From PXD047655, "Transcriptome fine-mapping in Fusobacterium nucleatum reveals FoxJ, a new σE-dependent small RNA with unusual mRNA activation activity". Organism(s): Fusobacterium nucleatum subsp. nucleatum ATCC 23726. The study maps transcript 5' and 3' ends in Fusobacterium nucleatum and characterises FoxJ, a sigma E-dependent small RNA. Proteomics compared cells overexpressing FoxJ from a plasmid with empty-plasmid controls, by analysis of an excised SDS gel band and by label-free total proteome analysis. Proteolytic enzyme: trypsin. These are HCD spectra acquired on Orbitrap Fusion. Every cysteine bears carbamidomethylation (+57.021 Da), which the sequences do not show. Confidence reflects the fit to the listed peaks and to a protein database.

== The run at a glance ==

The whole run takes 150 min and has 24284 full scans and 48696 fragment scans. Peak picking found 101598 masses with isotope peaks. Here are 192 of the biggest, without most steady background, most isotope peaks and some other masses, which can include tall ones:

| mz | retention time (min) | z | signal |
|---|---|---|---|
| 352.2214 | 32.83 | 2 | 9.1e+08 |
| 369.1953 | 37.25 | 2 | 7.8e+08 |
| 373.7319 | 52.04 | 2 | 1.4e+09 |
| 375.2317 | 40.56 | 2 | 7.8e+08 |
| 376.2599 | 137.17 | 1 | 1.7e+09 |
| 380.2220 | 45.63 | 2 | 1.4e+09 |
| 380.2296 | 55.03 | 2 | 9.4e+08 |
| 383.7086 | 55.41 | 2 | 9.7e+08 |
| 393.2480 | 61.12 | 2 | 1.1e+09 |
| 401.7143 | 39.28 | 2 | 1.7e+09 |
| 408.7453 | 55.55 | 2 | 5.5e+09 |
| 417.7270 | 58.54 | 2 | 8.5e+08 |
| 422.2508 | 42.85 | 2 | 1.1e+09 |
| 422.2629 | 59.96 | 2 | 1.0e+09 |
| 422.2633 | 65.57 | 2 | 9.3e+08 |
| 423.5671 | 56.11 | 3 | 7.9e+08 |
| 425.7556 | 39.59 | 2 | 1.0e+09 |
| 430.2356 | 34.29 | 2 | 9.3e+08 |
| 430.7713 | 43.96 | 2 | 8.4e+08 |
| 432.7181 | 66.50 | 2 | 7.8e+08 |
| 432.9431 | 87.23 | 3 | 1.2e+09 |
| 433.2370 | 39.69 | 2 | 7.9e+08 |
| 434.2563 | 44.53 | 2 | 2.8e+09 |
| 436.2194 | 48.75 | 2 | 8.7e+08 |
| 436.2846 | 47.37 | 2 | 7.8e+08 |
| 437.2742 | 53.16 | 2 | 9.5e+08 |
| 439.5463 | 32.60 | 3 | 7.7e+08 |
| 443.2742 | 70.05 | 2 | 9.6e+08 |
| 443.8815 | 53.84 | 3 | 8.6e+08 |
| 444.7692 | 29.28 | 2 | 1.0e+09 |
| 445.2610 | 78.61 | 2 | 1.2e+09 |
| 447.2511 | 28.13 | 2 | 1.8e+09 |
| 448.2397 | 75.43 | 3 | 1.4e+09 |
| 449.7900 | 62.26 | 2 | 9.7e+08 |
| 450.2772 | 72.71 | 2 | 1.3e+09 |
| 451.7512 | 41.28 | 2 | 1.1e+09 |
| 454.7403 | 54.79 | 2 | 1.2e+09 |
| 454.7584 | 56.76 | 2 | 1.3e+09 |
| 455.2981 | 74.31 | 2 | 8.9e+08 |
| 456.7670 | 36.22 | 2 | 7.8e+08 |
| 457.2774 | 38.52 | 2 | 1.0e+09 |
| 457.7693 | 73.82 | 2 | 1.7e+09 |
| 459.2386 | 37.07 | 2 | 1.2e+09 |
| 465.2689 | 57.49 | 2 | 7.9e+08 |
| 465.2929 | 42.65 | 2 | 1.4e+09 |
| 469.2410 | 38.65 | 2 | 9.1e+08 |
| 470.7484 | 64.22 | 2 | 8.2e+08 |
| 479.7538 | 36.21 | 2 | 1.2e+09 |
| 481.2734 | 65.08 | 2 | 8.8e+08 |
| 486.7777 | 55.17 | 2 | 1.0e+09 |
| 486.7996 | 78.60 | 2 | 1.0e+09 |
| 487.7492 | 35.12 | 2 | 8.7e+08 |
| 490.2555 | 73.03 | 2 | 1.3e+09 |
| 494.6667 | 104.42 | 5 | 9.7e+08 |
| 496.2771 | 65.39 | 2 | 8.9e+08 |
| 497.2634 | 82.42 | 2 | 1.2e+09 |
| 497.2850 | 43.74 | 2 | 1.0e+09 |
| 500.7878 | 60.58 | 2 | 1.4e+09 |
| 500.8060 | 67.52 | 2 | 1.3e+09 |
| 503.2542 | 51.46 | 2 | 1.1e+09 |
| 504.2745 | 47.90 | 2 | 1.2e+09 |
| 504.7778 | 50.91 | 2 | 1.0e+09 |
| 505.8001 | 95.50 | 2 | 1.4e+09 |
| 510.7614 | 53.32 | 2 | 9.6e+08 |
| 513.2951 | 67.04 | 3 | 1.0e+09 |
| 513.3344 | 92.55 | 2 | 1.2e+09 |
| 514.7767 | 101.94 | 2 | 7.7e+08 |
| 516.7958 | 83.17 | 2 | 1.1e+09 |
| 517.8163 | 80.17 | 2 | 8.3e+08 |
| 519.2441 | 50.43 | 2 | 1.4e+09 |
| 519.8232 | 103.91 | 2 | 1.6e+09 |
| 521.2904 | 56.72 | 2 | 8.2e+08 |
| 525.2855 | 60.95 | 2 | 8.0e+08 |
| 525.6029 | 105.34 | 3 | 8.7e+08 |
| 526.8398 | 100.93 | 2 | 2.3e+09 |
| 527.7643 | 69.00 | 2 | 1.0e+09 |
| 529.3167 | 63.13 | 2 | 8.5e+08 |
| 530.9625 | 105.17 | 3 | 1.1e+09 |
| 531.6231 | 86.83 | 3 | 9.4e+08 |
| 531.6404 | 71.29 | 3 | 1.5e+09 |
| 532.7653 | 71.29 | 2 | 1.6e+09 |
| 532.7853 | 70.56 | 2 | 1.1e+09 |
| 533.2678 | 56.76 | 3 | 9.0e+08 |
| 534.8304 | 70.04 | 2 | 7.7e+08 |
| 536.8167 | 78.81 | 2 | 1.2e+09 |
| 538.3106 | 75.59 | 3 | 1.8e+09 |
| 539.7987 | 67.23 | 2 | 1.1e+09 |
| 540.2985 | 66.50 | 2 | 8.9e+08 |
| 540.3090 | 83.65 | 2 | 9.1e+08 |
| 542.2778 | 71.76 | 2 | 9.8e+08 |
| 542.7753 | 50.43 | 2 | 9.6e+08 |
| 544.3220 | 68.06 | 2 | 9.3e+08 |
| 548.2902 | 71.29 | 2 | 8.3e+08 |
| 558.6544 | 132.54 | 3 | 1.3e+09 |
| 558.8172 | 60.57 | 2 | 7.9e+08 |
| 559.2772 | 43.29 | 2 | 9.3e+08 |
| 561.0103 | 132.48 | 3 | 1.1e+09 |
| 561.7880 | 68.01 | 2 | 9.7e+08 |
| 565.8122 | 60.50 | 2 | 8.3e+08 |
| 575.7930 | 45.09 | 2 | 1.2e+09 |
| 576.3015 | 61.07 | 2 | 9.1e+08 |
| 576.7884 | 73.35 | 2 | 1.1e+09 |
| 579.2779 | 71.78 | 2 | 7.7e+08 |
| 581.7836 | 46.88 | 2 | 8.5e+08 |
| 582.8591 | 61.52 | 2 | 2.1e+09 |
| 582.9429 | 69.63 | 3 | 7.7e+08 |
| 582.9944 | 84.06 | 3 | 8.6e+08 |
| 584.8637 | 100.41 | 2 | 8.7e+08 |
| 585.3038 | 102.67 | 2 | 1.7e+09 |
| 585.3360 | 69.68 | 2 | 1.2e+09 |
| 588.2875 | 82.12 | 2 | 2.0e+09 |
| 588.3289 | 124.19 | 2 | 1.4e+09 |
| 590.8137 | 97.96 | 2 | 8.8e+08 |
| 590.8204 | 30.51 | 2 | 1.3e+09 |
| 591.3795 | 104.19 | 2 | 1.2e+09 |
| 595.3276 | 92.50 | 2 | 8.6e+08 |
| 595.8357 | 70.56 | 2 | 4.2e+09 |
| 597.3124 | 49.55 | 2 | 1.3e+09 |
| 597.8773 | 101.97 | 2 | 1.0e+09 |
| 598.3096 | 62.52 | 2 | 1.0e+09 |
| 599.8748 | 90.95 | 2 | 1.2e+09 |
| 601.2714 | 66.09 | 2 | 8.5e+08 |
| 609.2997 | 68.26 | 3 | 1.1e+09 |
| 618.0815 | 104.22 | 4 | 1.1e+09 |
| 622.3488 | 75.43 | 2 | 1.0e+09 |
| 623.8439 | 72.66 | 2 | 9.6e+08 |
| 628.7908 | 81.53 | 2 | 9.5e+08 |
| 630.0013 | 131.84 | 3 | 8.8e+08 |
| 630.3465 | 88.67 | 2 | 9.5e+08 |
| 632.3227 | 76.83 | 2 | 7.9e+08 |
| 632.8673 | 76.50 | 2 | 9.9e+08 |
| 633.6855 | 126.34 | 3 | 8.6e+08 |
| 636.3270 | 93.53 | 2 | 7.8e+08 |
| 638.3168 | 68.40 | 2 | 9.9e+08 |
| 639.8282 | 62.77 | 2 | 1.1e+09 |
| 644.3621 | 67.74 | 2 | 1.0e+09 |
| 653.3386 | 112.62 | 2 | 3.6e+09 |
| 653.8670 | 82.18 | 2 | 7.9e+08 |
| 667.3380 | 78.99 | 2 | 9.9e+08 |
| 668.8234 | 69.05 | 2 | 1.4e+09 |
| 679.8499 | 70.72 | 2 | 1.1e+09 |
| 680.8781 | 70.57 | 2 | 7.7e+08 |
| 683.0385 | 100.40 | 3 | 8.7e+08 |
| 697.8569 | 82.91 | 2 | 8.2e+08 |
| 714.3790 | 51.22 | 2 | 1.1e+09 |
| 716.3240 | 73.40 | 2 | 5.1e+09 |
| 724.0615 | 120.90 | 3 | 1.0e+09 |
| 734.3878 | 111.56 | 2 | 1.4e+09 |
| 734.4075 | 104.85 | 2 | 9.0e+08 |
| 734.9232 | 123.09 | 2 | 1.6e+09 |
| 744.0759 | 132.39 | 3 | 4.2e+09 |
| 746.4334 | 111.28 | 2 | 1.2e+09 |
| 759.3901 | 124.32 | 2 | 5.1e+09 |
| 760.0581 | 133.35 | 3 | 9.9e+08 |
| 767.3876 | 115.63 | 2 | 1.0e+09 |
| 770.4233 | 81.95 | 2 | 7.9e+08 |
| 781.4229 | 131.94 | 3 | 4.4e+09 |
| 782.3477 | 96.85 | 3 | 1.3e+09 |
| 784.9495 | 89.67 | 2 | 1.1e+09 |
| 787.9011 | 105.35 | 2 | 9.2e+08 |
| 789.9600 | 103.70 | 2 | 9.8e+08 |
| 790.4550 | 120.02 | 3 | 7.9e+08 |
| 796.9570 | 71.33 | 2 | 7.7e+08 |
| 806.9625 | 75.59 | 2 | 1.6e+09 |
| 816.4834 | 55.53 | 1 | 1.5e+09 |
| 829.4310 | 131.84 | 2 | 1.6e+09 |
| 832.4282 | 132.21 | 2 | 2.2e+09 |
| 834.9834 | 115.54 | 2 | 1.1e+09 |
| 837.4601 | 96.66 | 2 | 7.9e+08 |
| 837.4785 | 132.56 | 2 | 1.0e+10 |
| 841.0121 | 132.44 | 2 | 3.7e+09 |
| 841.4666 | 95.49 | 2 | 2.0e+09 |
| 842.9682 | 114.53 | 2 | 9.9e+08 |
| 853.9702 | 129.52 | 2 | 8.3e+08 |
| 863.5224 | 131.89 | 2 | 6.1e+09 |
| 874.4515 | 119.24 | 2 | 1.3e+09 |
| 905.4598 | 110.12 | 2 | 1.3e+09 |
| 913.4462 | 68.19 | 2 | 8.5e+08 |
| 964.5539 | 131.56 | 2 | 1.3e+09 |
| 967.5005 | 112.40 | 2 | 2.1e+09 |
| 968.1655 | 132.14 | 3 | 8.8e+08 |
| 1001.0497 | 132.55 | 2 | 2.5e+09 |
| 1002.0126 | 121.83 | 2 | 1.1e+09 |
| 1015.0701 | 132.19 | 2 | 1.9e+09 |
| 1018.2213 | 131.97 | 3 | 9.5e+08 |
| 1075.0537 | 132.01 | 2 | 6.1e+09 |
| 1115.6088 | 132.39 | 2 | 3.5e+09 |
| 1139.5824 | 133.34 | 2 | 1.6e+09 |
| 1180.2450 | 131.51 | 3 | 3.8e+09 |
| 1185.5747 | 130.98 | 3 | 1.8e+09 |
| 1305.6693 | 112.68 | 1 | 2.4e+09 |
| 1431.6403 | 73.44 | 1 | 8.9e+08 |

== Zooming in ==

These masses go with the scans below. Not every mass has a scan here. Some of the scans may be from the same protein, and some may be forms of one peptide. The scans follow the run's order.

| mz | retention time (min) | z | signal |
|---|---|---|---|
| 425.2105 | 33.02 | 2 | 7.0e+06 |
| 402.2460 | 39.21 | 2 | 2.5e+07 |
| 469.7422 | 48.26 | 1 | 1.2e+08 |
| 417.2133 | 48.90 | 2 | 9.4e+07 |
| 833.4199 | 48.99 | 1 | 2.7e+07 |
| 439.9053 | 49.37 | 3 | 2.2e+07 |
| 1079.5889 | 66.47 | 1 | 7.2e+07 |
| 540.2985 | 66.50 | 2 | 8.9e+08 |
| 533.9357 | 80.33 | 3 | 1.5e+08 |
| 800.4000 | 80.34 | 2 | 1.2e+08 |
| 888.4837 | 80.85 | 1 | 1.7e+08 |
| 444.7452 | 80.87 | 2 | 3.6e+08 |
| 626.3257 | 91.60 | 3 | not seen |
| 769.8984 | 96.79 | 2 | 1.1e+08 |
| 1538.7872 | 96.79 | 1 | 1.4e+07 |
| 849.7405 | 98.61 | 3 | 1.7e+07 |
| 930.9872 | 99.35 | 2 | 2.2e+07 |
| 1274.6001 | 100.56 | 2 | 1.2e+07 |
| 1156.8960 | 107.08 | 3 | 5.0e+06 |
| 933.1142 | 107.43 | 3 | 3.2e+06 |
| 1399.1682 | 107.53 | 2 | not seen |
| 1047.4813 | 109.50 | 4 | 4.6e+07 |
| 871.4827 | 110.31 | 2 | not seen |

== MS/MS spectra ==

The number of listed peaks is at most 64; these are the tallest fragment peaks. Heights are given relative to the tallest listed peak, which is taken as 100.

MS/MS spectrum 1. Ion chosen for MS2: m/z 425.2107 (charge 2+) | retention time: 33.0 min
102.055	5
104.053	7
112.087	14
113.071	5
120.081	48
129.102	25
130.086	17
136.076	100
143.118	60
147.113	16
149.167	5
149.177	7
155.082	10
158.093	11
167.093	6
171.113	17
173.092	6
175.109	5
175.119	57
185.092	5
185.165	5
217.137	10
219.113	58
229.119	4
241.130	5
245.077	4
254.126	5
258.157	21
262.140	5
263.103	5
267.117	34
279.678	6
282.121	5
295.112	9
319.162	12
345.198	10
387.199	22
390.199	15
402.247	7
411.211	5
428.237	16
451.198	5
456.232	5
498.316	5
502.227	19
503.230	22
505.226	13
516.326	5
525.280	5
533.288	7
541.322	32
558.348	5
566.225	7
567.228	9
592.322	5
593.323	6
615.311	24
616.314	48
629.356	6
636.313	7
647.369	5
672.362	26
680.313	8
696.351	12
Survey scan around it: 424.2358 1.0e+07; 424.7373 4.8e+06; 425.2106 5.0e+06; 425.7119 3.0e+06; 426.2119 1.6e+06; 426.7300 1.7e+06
Potential peptides: {"AVIDEM[Oxidation]R": "high"}
Source protein: Oxidoreductase, short chain dehydrogenase/reductase family protein (HMPREF0397_1946, D5RFG1)
Marked peaks: 175.12 (y1); 451.20 (y3); 566.23 (y4); 171.11 (b2); 158.09 (y1-NH3); 258.16 (y2-CH4SO); 387.20 (y3-CH4SO); 502.23 (y4-CH4SO); 615.31 (y5-CH4SO); 143.12 (a2); 102.06 (immonium E); 104.05 (immonium M); 112.09 (immonium R-NH3)

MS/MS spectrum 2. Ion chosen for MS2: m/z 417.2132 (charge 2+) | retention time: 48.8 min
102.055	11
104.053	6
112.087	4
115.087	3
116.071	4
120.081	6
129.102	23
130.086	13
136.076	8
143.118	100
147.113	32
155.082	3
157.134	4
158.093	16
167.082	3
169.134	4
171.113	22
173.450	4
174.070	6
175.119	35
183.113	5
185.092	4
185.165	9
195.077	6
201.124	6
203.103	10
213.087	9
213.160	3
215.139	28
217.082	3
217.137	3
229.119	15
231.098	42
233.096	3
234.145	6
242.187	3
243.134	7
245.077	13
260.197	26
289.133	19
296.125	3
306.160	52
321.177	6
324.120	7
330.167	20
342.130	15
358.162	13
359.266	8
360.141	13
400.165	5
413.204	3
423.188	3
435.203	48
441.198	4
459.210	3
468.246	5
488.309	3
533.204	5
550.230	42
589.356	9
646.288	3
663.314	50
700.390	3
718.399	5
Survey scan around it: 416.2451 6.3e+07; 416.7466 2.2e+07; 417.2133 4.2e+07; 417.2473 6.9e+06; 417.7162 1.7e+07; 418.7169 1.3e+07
Against scan 1, the neutral mass is about 16.00 Da lighter. The peaks in common include scan 1's b2 and y1. Moved by the same mass: that scan's y3 to 435.20, y4 to 550.23.
Potential peptides: {"AVIDEMR": "high"}
Source protein: Oxidoreductase, short chain dehydrogenase/reductase family protein (HMPREF0397_1946, D5RFG1)
Marked peaks: 175.12 (y1); 306.16 (y2); 435.20 (y3); 550.23 (y4); 663.31 (y5); 171.11 (b2); 158.09 (y1-NH3); 289.13 (y2-NH3); 533.20 (y4-NH3); 646.29 (y5-NH3); 143.12 (a2); 185.17 (int VI-CO); 201.12 (int ID-CO); 213.16 (int VI); 217.08 (int DE-CO); 229.12 (int ID); 245.08 (int DE); 358.16 (int IDE); 102.06 (immonium E); 104.05 (immonium M); 112.09 (immonium R-NH3)

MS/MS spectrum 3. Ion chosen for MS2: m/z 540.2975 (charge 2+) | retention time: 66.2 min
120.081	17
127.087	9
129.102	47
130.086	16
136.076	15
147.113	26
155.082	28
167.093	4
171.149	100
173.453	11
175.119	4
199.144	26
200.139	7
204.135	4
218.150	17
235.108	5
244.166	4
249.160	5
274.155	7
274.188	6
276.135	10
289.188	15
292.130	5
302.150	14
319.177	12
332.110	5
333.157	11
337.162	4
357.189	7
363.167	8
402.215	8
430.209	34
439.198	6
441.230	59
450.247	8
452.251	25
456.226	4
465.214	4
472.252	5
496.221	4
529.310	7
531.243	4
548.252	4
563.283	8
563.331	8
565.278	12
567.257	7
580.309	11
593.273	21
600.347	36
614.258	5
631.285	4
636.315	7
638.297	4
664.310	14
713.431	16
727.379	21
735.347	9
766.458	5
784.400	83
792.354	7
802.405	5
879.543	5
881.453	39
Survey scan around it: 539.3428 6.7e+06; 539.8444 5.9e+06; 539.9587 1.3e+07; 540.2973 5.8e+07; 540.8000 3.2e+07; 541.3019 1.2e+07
Potential peptides: {"VVPGFQYAAK": "high"}
Source protein: Glutaconate CoA-transferase subunit A (gctA, D5RC25)
Marked peaks: 147.11 (y1); 218.15 (y2); 289.19 (y3); 452.25 (y4); 580.31 (y5); 727.38 (y6); 784.40 (y7); 881.45 (y8); 441.23 (y8(2+)); 199.14 (b2); 129.10 (y1-H2O); 130.09 (y1-NH3); 563.28 (y5-NH3); 171.15 (a2); 127.09 (int PG-CO); 155.08 (int PG); 235.11 (int YA); 276.14 (int FQ); 292.13 (int QY); 302.15 (int PGF); 333.16 (int GFQ); 363.17 (int QYA); 430.21 (int PGFQ); 439.20 (int FQY); 496.22 (int GFQY); 593.27 (int PGFQY); 664.31 (int PGFQYA); 120.08 (immonium F); 136.08 (immonium Y)
Another precursor seems to contribute: AKSEDFNLLAERPK [z=3] - 200.14 (b2); 244.17 (y2); 529.31 (y4); 531.24 (b5); 600.35 (y5); 713.43 (y6); 792.35 (b7)

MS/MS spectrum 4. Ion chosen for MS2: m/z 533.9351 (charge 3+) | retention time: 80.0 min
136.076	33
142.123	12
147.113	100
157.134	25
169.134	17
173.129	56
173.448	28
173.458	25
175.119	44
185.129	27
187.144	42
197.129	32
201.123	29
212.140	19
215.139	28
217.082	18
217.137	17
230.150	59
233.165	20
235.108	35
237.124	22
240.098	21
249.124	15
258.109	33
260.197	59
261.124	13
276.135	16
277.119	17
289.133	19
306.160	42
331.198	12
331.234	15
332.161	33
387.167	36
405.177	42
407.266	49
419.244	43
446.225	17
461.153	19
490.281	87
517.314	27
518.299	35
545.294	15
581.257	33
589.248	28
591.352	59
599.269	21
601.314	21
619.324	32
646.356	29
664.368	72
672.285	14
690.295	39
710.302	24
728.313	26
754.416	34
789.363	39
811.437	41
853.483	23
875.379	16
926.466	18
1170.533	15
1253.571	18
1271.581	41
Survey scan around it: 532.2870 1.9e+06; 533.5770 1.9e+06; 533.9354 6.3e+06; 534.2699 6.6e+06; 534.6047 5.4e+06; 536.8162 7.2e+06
Potential peptides: {"VTKTDEDFEQFIK": "high"}
Source protein: Glutaconate CoA-transferase subunit A (gctA, D5RC25)
Marked peaks: 147.11 (y1); 260.20 (y2); 407.27 (y3); 664.37 (y5); 811.44 (y6); 926.47 (y7); 1170.53 (y9); 1271.58 (y10); 201.12 (b2); 545.29 (b5); 789.36 (b7); 517.31 (y4-H2O); 518.30 (y4-NH3); 646.36 (y5-H2O); 1253.57 (y10-H2O); 173.13 (a2); 331.20 (int TKT); 387.17 (int FEQ-H2O); 405.18 (int FEQ); 446.23 (int TKTD); 461.15 (int TDED)

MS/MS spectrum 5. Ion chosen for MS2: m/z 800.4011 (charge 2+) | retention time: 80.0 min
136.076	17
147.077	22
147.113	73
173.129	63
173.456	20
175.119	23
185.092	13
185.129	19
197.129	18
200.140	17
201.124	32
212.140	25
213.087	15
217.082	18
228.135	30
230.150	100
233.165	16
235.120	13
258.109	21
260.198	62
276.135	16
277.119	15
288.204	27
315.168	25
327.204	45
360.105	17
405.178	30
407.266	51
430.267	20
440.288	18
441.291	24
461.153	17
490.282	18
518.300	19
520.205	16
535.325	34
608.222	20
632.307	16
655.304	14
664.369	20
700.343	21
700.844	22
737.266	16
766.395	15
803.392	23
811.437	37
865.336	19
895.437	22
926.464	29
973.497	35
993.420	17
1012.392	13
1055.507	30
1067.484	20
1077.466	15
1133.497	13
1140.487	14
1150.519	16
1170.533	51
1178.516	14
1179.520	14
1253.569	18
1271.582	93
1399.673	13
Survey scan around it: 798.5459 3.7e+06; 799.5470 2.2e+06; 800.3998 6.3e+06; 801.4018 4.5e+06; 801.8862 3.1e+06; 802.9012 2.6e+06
The same neutral mass as scan 4, at another charge and at about the same time. Recurring here: scan 4's y1, y2, y3, y5, y6, y7, y9 and y10.
Potential peptides: {"VTKTDEDFEQFIK": "high"}
Source protein: Glutaconate CoA-transferase subunit A (gctA, D5RC25)
Marked peaks: 147.11 (y1); 260.20 (y2); 407.27 (y3); 535.33 (y4); 664.37 (y5); 811.44 (y6); 926.46 (y7); 1055.51 (y8); 1170.53 (y9); 1271.58 (y10); 1399.67 (y11); 700.34 (y11(2+)); 201.12 (b2); 430.27 (b4); 518.30 (y4-NH3); 1253.57 (y10-H2O); 173.13 (a2); 212.14 (int TK-H2O); 217.08 (int TD); 230.15 (int TK); 258.11 (int EQ); 276.14 (int QF); 277.12 (int FE); 360.11 (int DED); 405.18 (int FEQ); 461.15 (int TDED); 520.21 (int DFEQ); 700.84 (y11(2+) iso1)

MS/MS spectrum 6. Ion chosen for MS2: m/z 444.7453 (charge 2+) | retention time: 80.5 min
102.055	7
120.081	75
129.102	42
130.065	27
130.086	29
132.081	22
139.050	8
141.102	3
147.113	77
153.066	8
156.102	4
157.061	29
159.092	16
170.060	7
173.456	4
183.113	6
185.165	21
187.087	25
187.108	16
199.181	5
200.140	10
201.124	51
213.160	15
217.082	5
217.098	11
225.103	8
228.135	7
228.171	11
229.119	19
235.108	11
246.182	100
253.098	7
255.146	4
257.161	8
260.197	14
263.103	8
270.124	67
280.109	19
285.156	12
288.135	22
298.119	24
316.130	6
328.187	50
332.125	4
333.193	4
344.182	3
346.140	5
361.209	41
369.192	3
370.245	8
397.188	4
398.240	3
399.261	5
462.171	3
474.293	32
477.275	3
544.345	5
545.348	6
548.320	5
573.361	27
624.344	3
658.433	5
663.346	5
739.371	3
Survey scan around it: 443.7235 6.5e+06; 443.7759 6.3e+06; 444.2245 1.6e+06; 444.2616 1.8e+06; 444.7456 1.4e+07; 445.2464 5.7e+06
Potential peptides: {"EWVIDVK": "high"}
Source protein: Glutaconate CoA-transferase subunit A (gctA, D5RC25)
Marked peaks: 147.11 (y1); 246.18 (y2); 361.21 (y3); 474.29 (y4); 573.36 (y5); 316.13 (b2); 129.10 (y1-H2O); 130.09 (y1-NH3); 228.17 (y2-H2O); 344.18 (y3-NH3); 298.12 (b2-H2O); 397.19 (b3-H2O); 102.06 (a1); 288.14 (a2); 328.19 (int VID); 159.09 (immonium W)

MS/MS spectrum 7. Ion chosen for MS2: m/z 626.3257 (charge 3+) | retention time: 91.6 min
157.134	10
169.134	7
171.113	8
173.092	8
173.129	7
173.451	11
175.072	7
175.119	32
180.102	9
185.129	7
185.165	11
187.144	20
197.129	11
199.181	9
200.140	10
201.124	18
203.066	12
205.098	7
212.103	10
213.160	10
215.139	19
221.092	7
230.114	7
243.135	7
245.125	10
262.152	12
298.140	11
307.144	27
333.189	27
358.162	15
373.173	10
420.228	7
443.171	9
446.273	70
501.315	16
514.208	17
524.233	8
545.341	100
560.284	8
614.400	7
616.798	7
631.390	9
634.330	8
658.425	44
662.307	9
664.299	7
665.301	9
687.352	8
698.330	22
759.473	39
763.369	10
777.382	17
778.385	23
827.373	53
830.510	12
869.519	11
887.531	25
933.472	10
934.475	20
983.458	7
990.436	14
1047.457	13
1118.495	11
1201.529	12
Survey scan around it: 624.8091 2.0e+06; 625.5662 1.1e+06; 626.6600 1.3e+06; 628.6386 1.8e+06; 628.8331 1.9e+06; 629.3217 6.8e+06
Potential peptides: {"AM[Oxidation]SHALAEYGATLVLASR": "high"}
Source protein: Oxidoreductase, short chain dehydrogenase/reductase family protein (HMPREF0397_1946, D5RFG1)
Marked peaks: 175.12 (y1); 262.15 (y2); 333.19 (y3); 446.27 (y4); 545.34 (y5); 658.43 (y6); 759.47 (y7); 830.51 (y8); 887.53 (y9); 443.17 (b4); 514.21 (b5); 698.33 (b7); 827.37 (b8); 990.44 (b9); 1047.46 (b10); 524.23 (b10(2+)); 1118.50 (b11); 245.13 (y2-NH3); 869.52 (y9-H2O); 634.33 (b7-CH4SO); 763.37 (b8-CH4SO); 983.46 (b10-CH4SO); 1201.53 (b12-H2O); 157.13 (int AL-CO); 173.09 (int AT); 185.13 (int AL); 185.17 (int LV-CO); 187.14 (int TL-CO); 197.13 (int TL-H2O); 212.10 (int GAT-H2O); 213.16 (int LV); 215.14 (int TL); 221.09 (int YG); 230.11 (int GAT)
Another precursor seems to contribute: DSLGVLEDICK [z=2] - 203.07 (b2); 307.14 (y2); 373.17 (b4); 420.23 (y3); 664.30 (y5); 777.38 (y6); 933.47 (y8)

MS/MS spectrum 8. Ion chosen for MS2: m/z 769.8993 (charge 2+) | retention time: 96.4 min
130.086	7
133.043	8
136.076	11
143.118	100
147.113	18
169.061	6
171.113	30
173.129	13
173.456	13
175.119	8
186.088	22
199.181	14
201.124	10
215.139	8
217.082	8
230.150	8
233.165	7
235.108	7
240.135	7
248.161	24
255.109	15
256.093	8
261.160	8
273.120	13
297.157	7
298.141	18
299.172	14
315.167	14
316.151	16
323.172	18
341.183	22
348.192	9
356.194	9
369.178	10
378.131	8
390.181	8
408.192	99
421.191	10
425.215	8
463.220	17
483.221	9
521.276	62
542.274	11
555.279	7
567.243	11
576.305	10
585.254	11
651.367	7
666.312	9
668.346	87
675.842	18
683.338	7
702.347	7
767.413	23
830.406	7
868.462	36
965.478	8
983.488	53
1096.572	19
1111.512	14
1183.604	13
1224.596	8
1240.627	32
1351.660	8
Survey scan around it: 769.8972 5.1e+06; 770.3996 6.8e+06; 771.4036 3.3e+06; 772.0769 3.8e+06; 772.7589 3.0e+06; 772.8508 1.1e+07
Potential peptides: {"GIQGSIDTVFLCTK": "high"}
Source protein: Oxidoreductase, short chain dehydrogenase/reductase family protein (HMPREF0397_1946, D5RFG1)
Marked peaks: 147.11 (y1); 248.16 (y2); 408.19 (y3); 521.28 (y4); 668.35 (y5); 767.41 (y6); 868.46 (y7); 983.49 (y8); 1096.57 (y9); 1183.60 (y10); 1240.63 (y11); 171.11 (b2); 299.17 (b3); 356.19 (b4); 130.09 (y1-NH3); 230.15 (y2-H2O); 390.18 (y3-H2O); 965.48 (y8-H2O); 1351.66 (y12-NH3); 675.84 (y12-H2O(2+)); 425.22 (b5-H2O); 143.12 (a2); 173.13 (int SI-CO); 186.09 (int QG); 201.12 (int SI); 217.08 (int DT); 233.17 (int FL-CO); 255.11 (int QGS-H2O); 261.16 (int FL); 273.12 (int QGS); 298.14 (int SID-H2O); 316.15 (int SID); 348.19 (int TVF); 421.19 (int FLC); 463.22 (int DTVF); 133.04 (immonium C(cam))

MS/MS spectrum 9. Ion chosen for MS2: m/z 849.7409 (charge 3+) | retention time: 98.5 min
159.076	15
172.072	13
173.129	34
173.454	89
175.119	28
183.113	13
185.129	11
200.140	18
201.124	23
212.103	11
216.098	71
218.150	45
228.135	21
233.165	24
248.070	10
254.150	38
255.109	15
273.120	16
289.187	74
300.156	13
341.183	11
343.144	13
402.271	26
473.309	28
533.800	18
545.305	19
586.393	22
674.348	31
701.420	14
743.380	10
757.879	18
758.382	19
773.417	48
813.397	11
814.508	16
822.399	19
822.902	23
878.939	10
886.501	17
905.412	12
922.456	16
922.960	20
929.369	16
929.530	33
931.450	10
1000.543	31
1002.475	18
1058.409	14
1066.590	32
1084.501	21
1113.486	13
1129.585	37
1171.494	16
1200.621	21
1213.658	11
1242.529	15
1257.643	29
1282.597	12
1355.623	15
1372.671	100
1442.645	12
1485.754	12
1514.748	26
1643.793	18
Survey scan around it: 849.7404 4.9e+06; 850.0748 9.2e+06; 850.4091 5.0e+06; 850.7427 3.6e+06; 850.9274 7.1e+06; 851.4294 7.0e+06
Potential peptides: {"ASINGTCSIEGDEFHDIDIAIAAK": "high"}
Source protein: Glutaconate CoA-transferase subunit A (gctA, D5RC25)
Marked peaks: 218.15 (y2); 289.19 (y3); 402.27 (y4); 473.31 (y5); 586.39 (y6); 701.42 (y7); 814.51 (y8); 929.53 (y9); 1066.59 (y10); 533.80 (y10(2+)); 1213.66 (y11); 1514.75 (y14); 757.88 (y14(2+)); 1643.79 (y15); 822.40 (y15(2+)); 878.94 (y16(2+)); 922.46 (y17(2+)); 1002.48 (y18(2+)); 159.08 (b2); 200.14 (y2-H2O); 201.12 (y2-NH3); 813.40 (y15-H2O(2+)); 254.15 (b3-H2O); 255.11 (int NGT-H2O); 273.12 (int NGT); 300.16 (int IEG); 758.38 (y14(2+) iso1); 822.90 (y15(2+) iso1); 922.96 (y17(2+) iso1)

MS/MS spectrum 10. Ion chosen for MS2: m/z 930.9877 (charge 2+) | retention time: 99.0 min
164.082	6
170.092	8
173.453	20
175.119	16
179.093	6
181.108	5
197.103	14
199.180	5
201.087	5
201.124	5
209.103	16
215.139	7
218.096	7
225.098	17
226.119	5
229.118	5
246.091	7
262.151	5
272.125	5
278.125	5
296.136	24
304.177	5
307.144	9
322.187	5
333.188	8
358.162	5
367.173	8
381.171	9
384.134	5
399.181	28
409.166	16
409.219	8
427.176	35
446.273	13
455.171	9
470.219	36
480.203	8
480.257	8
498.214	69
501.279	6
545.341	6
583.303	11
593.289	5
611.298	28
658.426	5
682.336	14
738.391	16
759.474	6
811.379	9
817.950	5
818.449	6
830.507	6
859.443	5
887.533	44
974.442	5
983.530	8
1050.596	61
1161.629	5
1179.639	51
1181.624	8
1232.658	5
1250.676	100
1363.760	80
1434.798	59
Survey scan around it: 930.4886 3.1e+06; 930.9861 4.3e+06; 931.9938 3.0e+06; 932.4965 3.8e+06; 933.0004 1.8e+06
Compared with scan 7, this peptide measures about 15.99 Da lighter. Recurring here: scan 7's y2, y3, y4, y5, y6, y7, y8 and y9. Shifted by that mass: that scan's b4 to 427.18, b5 to 498.21, b7 to 682.34, b8 to 811.38, b9 to 974.44.
Potential peptides: {"AMSHALAEYGATLVLASR": "high"}
Source protein: Oxidoreductase, short chain dehydrogenase/reductase family protein (HMPREF0397_1946, D5RFG1)
Marked peaks: 175.12 (y1); 262.15 (y2); 333.19 (y3); 446.27 (y4); 545.34 (y5); 658.43 (y6); 759.47 (y7); 830.51 (y8); 887.53 (y9); 1050.60 (y10); 1179.64 (y11); 1250.68 (y12); 1363.76 (y13); 1434.80 (y14); 427.18 (b4); 498.21 (b5); 611.30 (b6); 682.34 (b7); 811.38 (b8); 974.44 (b9); 1161.63 (y11-H2O); 1232.66 (y12-H2O); 409.17 (b4-H2O); 480.20 (b5-H2O); 593.29 (b6-H2O); 399.18 (a4); 470.22 (a5); 583.30 (a6); 181.11 (int HA-CO); 197.10 (int SH-CO); 201.09 (int AE); 209.10 (int HA); 215.14 (int TL); 225.10 (int SH); 278.13 (int SHA-H2O); 296.14 (int SHA); 322.19 (int HAL); 409.22 (int SHAL)

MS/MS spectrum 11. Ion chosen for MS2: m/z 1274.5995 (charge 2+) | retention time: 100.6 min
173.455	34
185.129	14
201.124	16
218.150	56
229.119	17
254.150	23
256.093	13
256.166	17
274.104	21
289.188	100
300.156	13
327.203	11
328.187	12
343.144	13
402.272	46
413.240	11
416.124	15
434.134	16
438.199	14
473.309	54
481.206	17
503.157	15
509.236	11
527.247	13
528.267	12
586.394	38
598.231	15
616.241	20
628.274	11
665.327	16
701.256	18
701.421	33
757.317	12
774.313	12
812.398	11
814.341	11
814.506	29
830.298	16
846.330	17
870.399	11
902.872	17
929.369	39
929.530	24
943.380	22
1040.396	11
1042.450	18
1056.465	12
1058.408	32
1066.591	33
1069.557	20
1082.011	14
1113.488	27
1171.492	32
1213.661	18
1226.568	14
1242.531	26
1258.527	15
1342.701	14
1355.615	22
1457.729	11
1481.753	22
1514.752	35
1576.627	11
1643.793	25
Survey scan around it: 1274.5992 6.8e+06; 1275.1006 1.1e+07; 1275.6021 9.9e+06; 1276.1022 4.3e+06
Relative to scan 9, this peptide measures about 0.98 Da heavier. The peaks in common include scan 9's y6, y7, y8, y9, y10, y11, y14 and y15.
Potential peptides: {"ASIN[Deamidated]GTCSIEGDEFHDIDIAIAAK": "fairly high"}
Source protein: Glutaconate CoA-transferase subunit A (gctA, D5RC25)
Marked peaks: 218.15 (y2); 289.19 (y3); 402.27 (y4); 473.31 (y5); 586.39 (y6); 701.42 (y7); 814.51 (y8); 929.53 (y9); 1066.59 (y10); 1213.66 (y11); 1342.70 (y12); 1457.73 (y13); 1514.75 (y14); 1643.79 (y15); 201.12 (y2-NH3); 254.15 (b3-H2O); 527.25 (b6-H2O); 774.31 (b8-H2O); 185.13 (int IA); 229.12 (int IN[Deamidated]); 256.09 (int N[Deamidated]GT-H2O); 256.17 (int AIA); 274.10 (int N[Deamidated]GT); 300.16 (int IEG); 327.20 (int AIAA); 413.24 (int IDIA); 434.13 (int N[Deamidated]GTC); 481.21 (int HDID)

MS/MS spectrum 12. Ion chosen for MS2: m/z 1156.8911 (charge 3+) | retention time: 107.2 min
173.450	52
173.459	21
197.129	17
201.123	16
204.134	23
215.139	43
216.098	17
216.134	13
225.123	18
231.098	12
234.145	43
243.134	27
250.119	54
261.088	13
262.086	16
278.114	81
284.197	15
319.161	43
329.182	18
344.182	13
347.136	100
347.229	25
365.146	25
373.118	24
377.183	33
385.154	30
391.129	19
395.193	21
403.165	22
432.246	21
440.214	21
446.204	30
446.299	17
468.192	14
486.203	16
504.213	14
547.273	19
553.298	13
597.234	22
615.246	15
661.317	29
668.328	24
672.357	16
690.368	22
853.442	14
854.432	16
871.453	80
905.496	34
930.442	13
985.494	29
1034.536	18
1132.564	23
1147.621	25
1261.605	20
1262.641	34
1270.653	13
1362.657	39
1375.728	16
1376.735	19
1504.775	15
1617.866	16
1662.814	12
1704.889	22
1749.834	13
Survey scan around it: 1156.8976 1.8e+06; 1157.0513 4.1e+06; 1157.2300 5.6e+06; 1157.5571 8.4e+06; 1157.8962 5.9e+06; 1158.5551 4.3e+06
Potential peptides: {"ELCTELTNLYNNNNASLELDLESKEDVISK": "high"}
Source protein: Oxidoreductase, short chain dehydrogenase/reductase family protein (HMPREF0397_1946, D5RFG1)
Marked peaks: 234.15 (y2); 347.23 (y3); 446.30 (y4); 690.37 (y6); 905.50 (y8); 1034.54 (y9); 1147.62 (y10); 1262.64 (y11); 1375.73 (y12); 1504.78 (y13); 1617.87 (y14); 1704.89 (y15); 243.13 (b2); 403.17 (b3); 504.21 (b4); 216.13 (y2-H2O); 672.36 (y6-H2O); 225.12 (b2-H2O); 385.15 (b3-H2O); 486.20 (b4-H2O); 615.25 (b5-H2O); 215.14 (a2); 329.18 (int LTN); 344.18 (int TEL); 373.12 (int CTE-H2O); 391.13 (int CTE); 1376.74 (y12 iso1)

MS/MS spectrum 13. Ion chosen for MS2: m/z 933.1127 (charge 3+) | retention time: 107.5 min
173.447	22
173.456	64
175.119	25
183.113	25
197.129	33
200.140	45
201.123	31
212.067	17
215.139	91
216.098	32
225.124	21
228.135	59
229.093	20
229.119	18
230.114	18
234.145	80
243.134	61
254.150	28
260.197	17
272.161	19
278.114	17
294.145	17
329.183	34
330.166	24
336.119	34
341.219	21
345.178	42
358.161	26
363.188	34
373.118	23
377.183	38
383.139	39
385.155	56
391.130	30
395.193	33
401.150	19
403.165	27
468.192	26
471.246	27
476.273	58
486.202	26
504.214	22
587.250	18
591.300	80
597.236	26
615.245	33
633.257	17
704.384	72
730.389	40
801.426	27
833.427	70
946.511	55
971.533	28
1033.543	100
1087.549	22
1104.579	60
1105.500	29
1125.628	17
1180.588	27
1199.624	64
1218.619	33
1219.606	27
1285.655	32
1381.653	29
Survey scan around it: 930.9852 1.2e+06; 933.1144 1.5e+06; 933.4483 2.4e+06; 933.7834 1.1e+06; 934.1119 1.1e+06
Against scan 12, this peptide measures about 671.34 Da lighter. Shared peaks include that scan's b2, b3, b4 and y2. Shifted by that mass: scan 12's y11 to 591.30 (y5 here), y12 to 704.38 (y6 here), y13 to 833.43 (y7 here), y14 to 946.51 (y8 here), y15 to 1033.54 (y9 here).
Potential peptides: {"ELCTELTNLYNNNNASLELDLESK": "high"}
Source protein: Oxidoreductase, short chain dehydrogenase/reductase family protein (HMPREF0397_1946, D5RFG1)
Marked peaks: 234.15 (y2); 363.19 (y3); 476.27 (y4); 591.30 (y5); 704.38 (y6); 833.43 (y7); 946.51 (y8); 1033.54 (y9); 1104.58 (y10); 1218.62 (y11); 243.13 (b2); 403.17 (b3); 504.21 (b4); 633.26 (b5); 345.18 (y3-H2O); 1087.55 (y10-NH3); 225.12 (b2-H2O); 385.16 (b3-H2O); 486.20 (b4-H2O); 615.25 (b5-H2O); 215.14 (a2); 183.11 (int SL-H2O); 200.14 (int NL-CO); 201.12 (int SL); 216.10 (int TN); 228.14 (int NL); 229.09 (int NN); 229.12 (int LD); 254.15 (int ASL-H2O); 272.16 (int ASL); 278.11 (int YN); 329.18 (int LTN); 330.17 (int SLE); 358.16 (int ELD); 373.12 (int CTE-H2O); 391.13 (int CTE); 471.25 (int LELD)

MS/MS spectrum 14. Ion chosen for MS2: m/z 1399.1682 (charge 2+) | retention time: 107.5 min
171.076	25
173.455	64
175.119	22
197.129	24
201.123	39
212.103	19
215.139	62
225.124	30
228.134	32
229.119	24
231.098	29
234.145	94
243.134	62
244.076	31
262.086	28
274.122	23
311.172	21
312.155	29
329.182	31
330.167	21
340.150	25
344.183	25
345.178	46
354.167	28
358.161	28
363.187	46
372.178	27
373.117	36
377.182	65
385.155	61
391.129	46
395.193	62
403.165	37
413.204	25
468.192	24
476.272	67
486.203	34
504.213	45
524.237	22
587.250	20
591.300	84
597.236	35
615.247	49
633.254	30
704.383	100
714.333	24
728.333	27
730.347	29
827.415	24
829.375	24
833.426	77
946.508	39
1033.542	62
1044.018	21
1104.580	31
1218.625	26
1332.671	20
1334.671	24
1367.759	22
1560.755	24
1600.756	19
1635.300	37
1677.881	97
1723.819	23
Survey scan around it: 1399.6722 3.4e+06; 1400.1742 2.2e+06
The same neutral mass as scan 13, in a different charge state and at about the same time. Recurring here: scan 13's y4, y5, y6, y7, y8, y9, y10 and y11.
Potential peptides: {"ELCTELTNLYNNNNASLELDLESK": "high"}
Source protein: Oxidoreductase, short chain dehydrogenase/reductase family protein (HMPREF0397_1946, D5RFG1)
Marked peaks: 234.15 (y2); 363.19 (y3); 476.27 (y4); 591.30 (y5); 704.38 (y6); 833.43 (y7); 946.51 (y8); 1033.54 (y9); 1104.58 (y10); 1218.63 (y11); 1332.67 (y12); 1560.76 (y14); 1723.82 (y15); 243.13 (b2); 403.17 (b3); 504.21 (b4); 633.25 (b5); 345.18 (y3-H2O); 225.12 (b2-H2O); 385.16 (b3-H2O); 486.20 (b4-H2O); 615.25 (b5-H2O); 728.33 (b6-H2O); 829.38 (b7-H2O); 215.14 (a2); 201.12 (int SL); 228.13 (int NL); 229.12 (int LD); 231.10 (int TE); 244.08 (int CT-H2O); 262.09 (int CT); 274.12 (int LC); 311.17 (int LTN-H2O); 312.16 (int SLE-H2O); 329.18 (int LTN); 330.17 (int SLE); 340.15 (int ELD-H2O); 344.18 (int TEL); 358.16 (int ELD); 373.12 (int CTE-H2O); 391.13 (int CTE)

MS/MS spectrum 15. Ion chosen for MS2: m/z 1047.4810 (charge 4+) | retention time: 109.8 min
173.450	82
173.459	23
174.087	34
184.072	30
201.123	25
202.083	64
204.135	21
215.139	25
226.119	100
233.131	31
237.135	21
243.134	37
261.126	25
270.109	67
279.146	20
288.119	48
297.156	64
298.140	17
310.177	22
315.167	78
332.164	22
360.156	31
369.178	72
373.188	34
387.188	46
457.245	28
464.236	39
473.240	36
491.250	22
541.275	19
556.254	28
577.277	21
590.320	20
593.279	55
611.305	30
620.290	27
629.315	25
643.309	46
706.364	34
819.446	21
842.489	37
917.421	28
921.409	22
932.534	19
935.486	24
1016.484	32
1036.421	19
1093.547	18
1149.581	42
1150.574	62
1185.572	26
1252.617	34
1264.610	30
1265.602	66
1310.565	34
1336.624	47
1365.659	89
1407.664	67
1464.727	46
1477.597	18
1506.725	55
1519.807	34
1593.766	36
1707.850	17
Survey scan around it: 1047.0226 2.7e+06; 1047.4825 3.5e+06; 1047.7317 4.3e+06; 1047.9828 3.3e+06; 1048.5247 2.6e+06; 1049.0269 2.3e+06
Potential peptides: {"NSIPQFCVDAVVHVPYGTHPSQLYNYYDYDADFYK selected as M+1": "low"}
Source protein: Glutaconate CoA-transferase subunit A (gctA, D5RC25), if the peptide is right
Marked peaks: 310.18 (y2); 457.25 (y3); 643.31 (y5); 1036.42 (y8); 1310.57 (y21(2+)); 202.08 (b2); 315.17 (b3); 184.07 (b2-H2O); 297.16 (b3-H2O); 298.14 (b3-NH3); 174.09 (a2); 373.19 (int PQF); 556.25 (int PYGTH)

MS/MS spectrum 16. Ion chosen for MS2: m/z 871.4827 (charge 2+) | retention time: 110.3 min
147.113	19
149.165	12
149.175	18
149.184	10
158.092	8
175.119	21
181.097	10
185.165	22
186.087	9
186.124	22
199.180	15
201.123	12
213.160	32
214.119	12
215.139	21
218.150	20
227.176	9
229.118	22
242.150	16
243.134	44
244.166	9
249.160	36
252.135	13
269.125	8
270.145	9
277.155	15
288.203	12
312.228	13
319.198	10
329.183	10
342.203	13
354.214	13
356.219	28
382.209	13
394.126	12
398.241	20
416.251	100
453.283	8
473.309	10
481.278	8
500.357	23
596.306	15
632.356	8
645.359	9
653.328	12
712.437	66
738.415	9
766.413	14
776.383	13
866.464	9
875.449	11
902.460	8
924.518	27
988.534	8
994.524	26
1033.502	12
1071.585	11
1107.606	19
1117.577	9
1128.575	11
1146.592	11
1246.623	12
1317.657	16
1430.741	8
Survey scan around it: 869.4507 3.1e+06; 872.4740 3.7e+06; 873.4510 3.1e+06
Potential peptides: {"VIVIAEEIVTEEEIR": "high"}
Source protein: Glutaconate CoA-transferase subunit A (gctA, D5RC25)
Marked peaks: 175.12 (y1); 288.20 (y2); 776.38 (y6); 875.45 (y7); 988.53 (y8); 1117.58 (y9); 1246.62 (y10); 1317.66 (y11); 1430.74 (y12); 213.16 (b2); 312.23 (b3); 158.09 (y1-NH3); 185.17 (a2)

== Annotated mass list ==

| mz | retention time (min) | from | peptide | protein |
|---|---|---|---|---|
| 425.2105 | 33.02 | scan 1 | AVIDEM[Oxidation]R | Oxidoreductase, short chain dehydrogenase/reductase family protein (D5RFG1) |
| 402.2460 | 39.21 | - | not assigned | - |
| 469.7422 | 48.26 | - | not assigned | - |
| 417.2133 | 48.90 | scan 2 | AVIDEMR | Oxidoreductase, short chain dehydrogenase/reductase family protein (D5RFG1) |
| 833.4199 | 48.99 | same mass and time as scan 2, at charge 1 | AVIDEMR | Oxidoreductase, short chain dehydrogenase/reductase family protein (D5RFG1) |
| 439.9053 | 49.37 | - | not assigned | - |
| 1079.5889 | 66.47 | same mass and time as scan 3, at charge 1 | VVPGFQYAAK | gctA |
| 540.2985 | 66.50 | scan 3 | VVPGFQYAAK | gctA |
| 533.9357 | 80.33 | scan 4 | VTKTDEDFEQFIK | gctA |
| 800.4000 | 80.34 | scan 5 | VTKTDEDFEQFIK | gctA |
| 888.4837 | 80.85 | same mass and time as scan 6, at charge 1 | EWVIDVK | gctA |
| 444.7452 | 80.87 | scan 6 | EWVIDVK | gctA |
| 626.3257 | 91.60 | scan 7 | AM[Oxidation]SHALAEYGATLVLASR | Oxidoreductase, short chain dehydrogenase/reductase family protein (D5RFG1) |
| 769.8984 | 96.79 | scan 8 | GIQGSIDTVFLCTK | Oxidoreductase, short chain dehydrogenase/reductase family protein (D5RFG1) |
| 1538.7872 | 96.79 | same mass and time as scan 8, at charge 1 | GIQGSIDTVFLCTK | Oxidoreductase, short chain dehydrogenase/reductase family protein (D5RFG1) |
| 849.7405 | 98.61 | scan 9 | ASINGTCSIEGDEFHDIDIAIAAK | gctA |
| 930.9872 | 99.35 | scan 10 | AMSHALAEYGATLVLASR | Oxidoreductase, short chain dehydrogenase/reductase family protein (D5RFG1) |
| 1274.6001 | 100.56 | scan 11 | ASIN[Deamidated]GTCSIEGDEFHDIDIAIAAK | gctA |
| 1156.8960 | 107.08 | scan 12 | ELCTELTNLYNNNNASLELDLESKEDVISK | Oxidoreductase, short chain dehydrogenase/reductase family protein (D5RFG1) |
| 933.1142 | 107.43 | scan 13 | ELCTELTNLYNNNNASLELDLESK | Oxidoreductase, short chain dehydrogenase/reductase family protein (D5RFG1) |
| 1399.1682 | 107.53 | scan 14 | ELCTELTNLYNNNNASLELDLESK | Oxidoreductase, short chain dehydrogenase/reductase family protein (D5RFG1) |
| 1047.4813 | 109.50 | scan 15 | NSIPQFCVDAVVHVPYGTHPSQLYNYYDYDADFYK selected as M+1 (uncertain) | gctA, if the peptide is right |
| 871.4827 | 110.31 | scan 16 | VIVIAEEIVTEEEIR | gctA |

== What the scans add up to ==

- Scans 1, 2, 7, 8, 10, 12, 13 and 14: 5 peptides of Oxidoreductase, short chain dehydrogenase/reductase family protein (HMPREF0397_1946, D5RFG1). These scans cover residues 29-46, 53-82 and 119-139 of its 270 residues.
- Scans 3, 4, 5, 6, 9, 11 and 16: 5 peptides of Glutaconate CoA-transferase subunit A (gctA, D5RC25). These scans cover residues 184-207, 209-223, 268-287 and 306-315 of its 321 residues. Scan 15 may belong here too.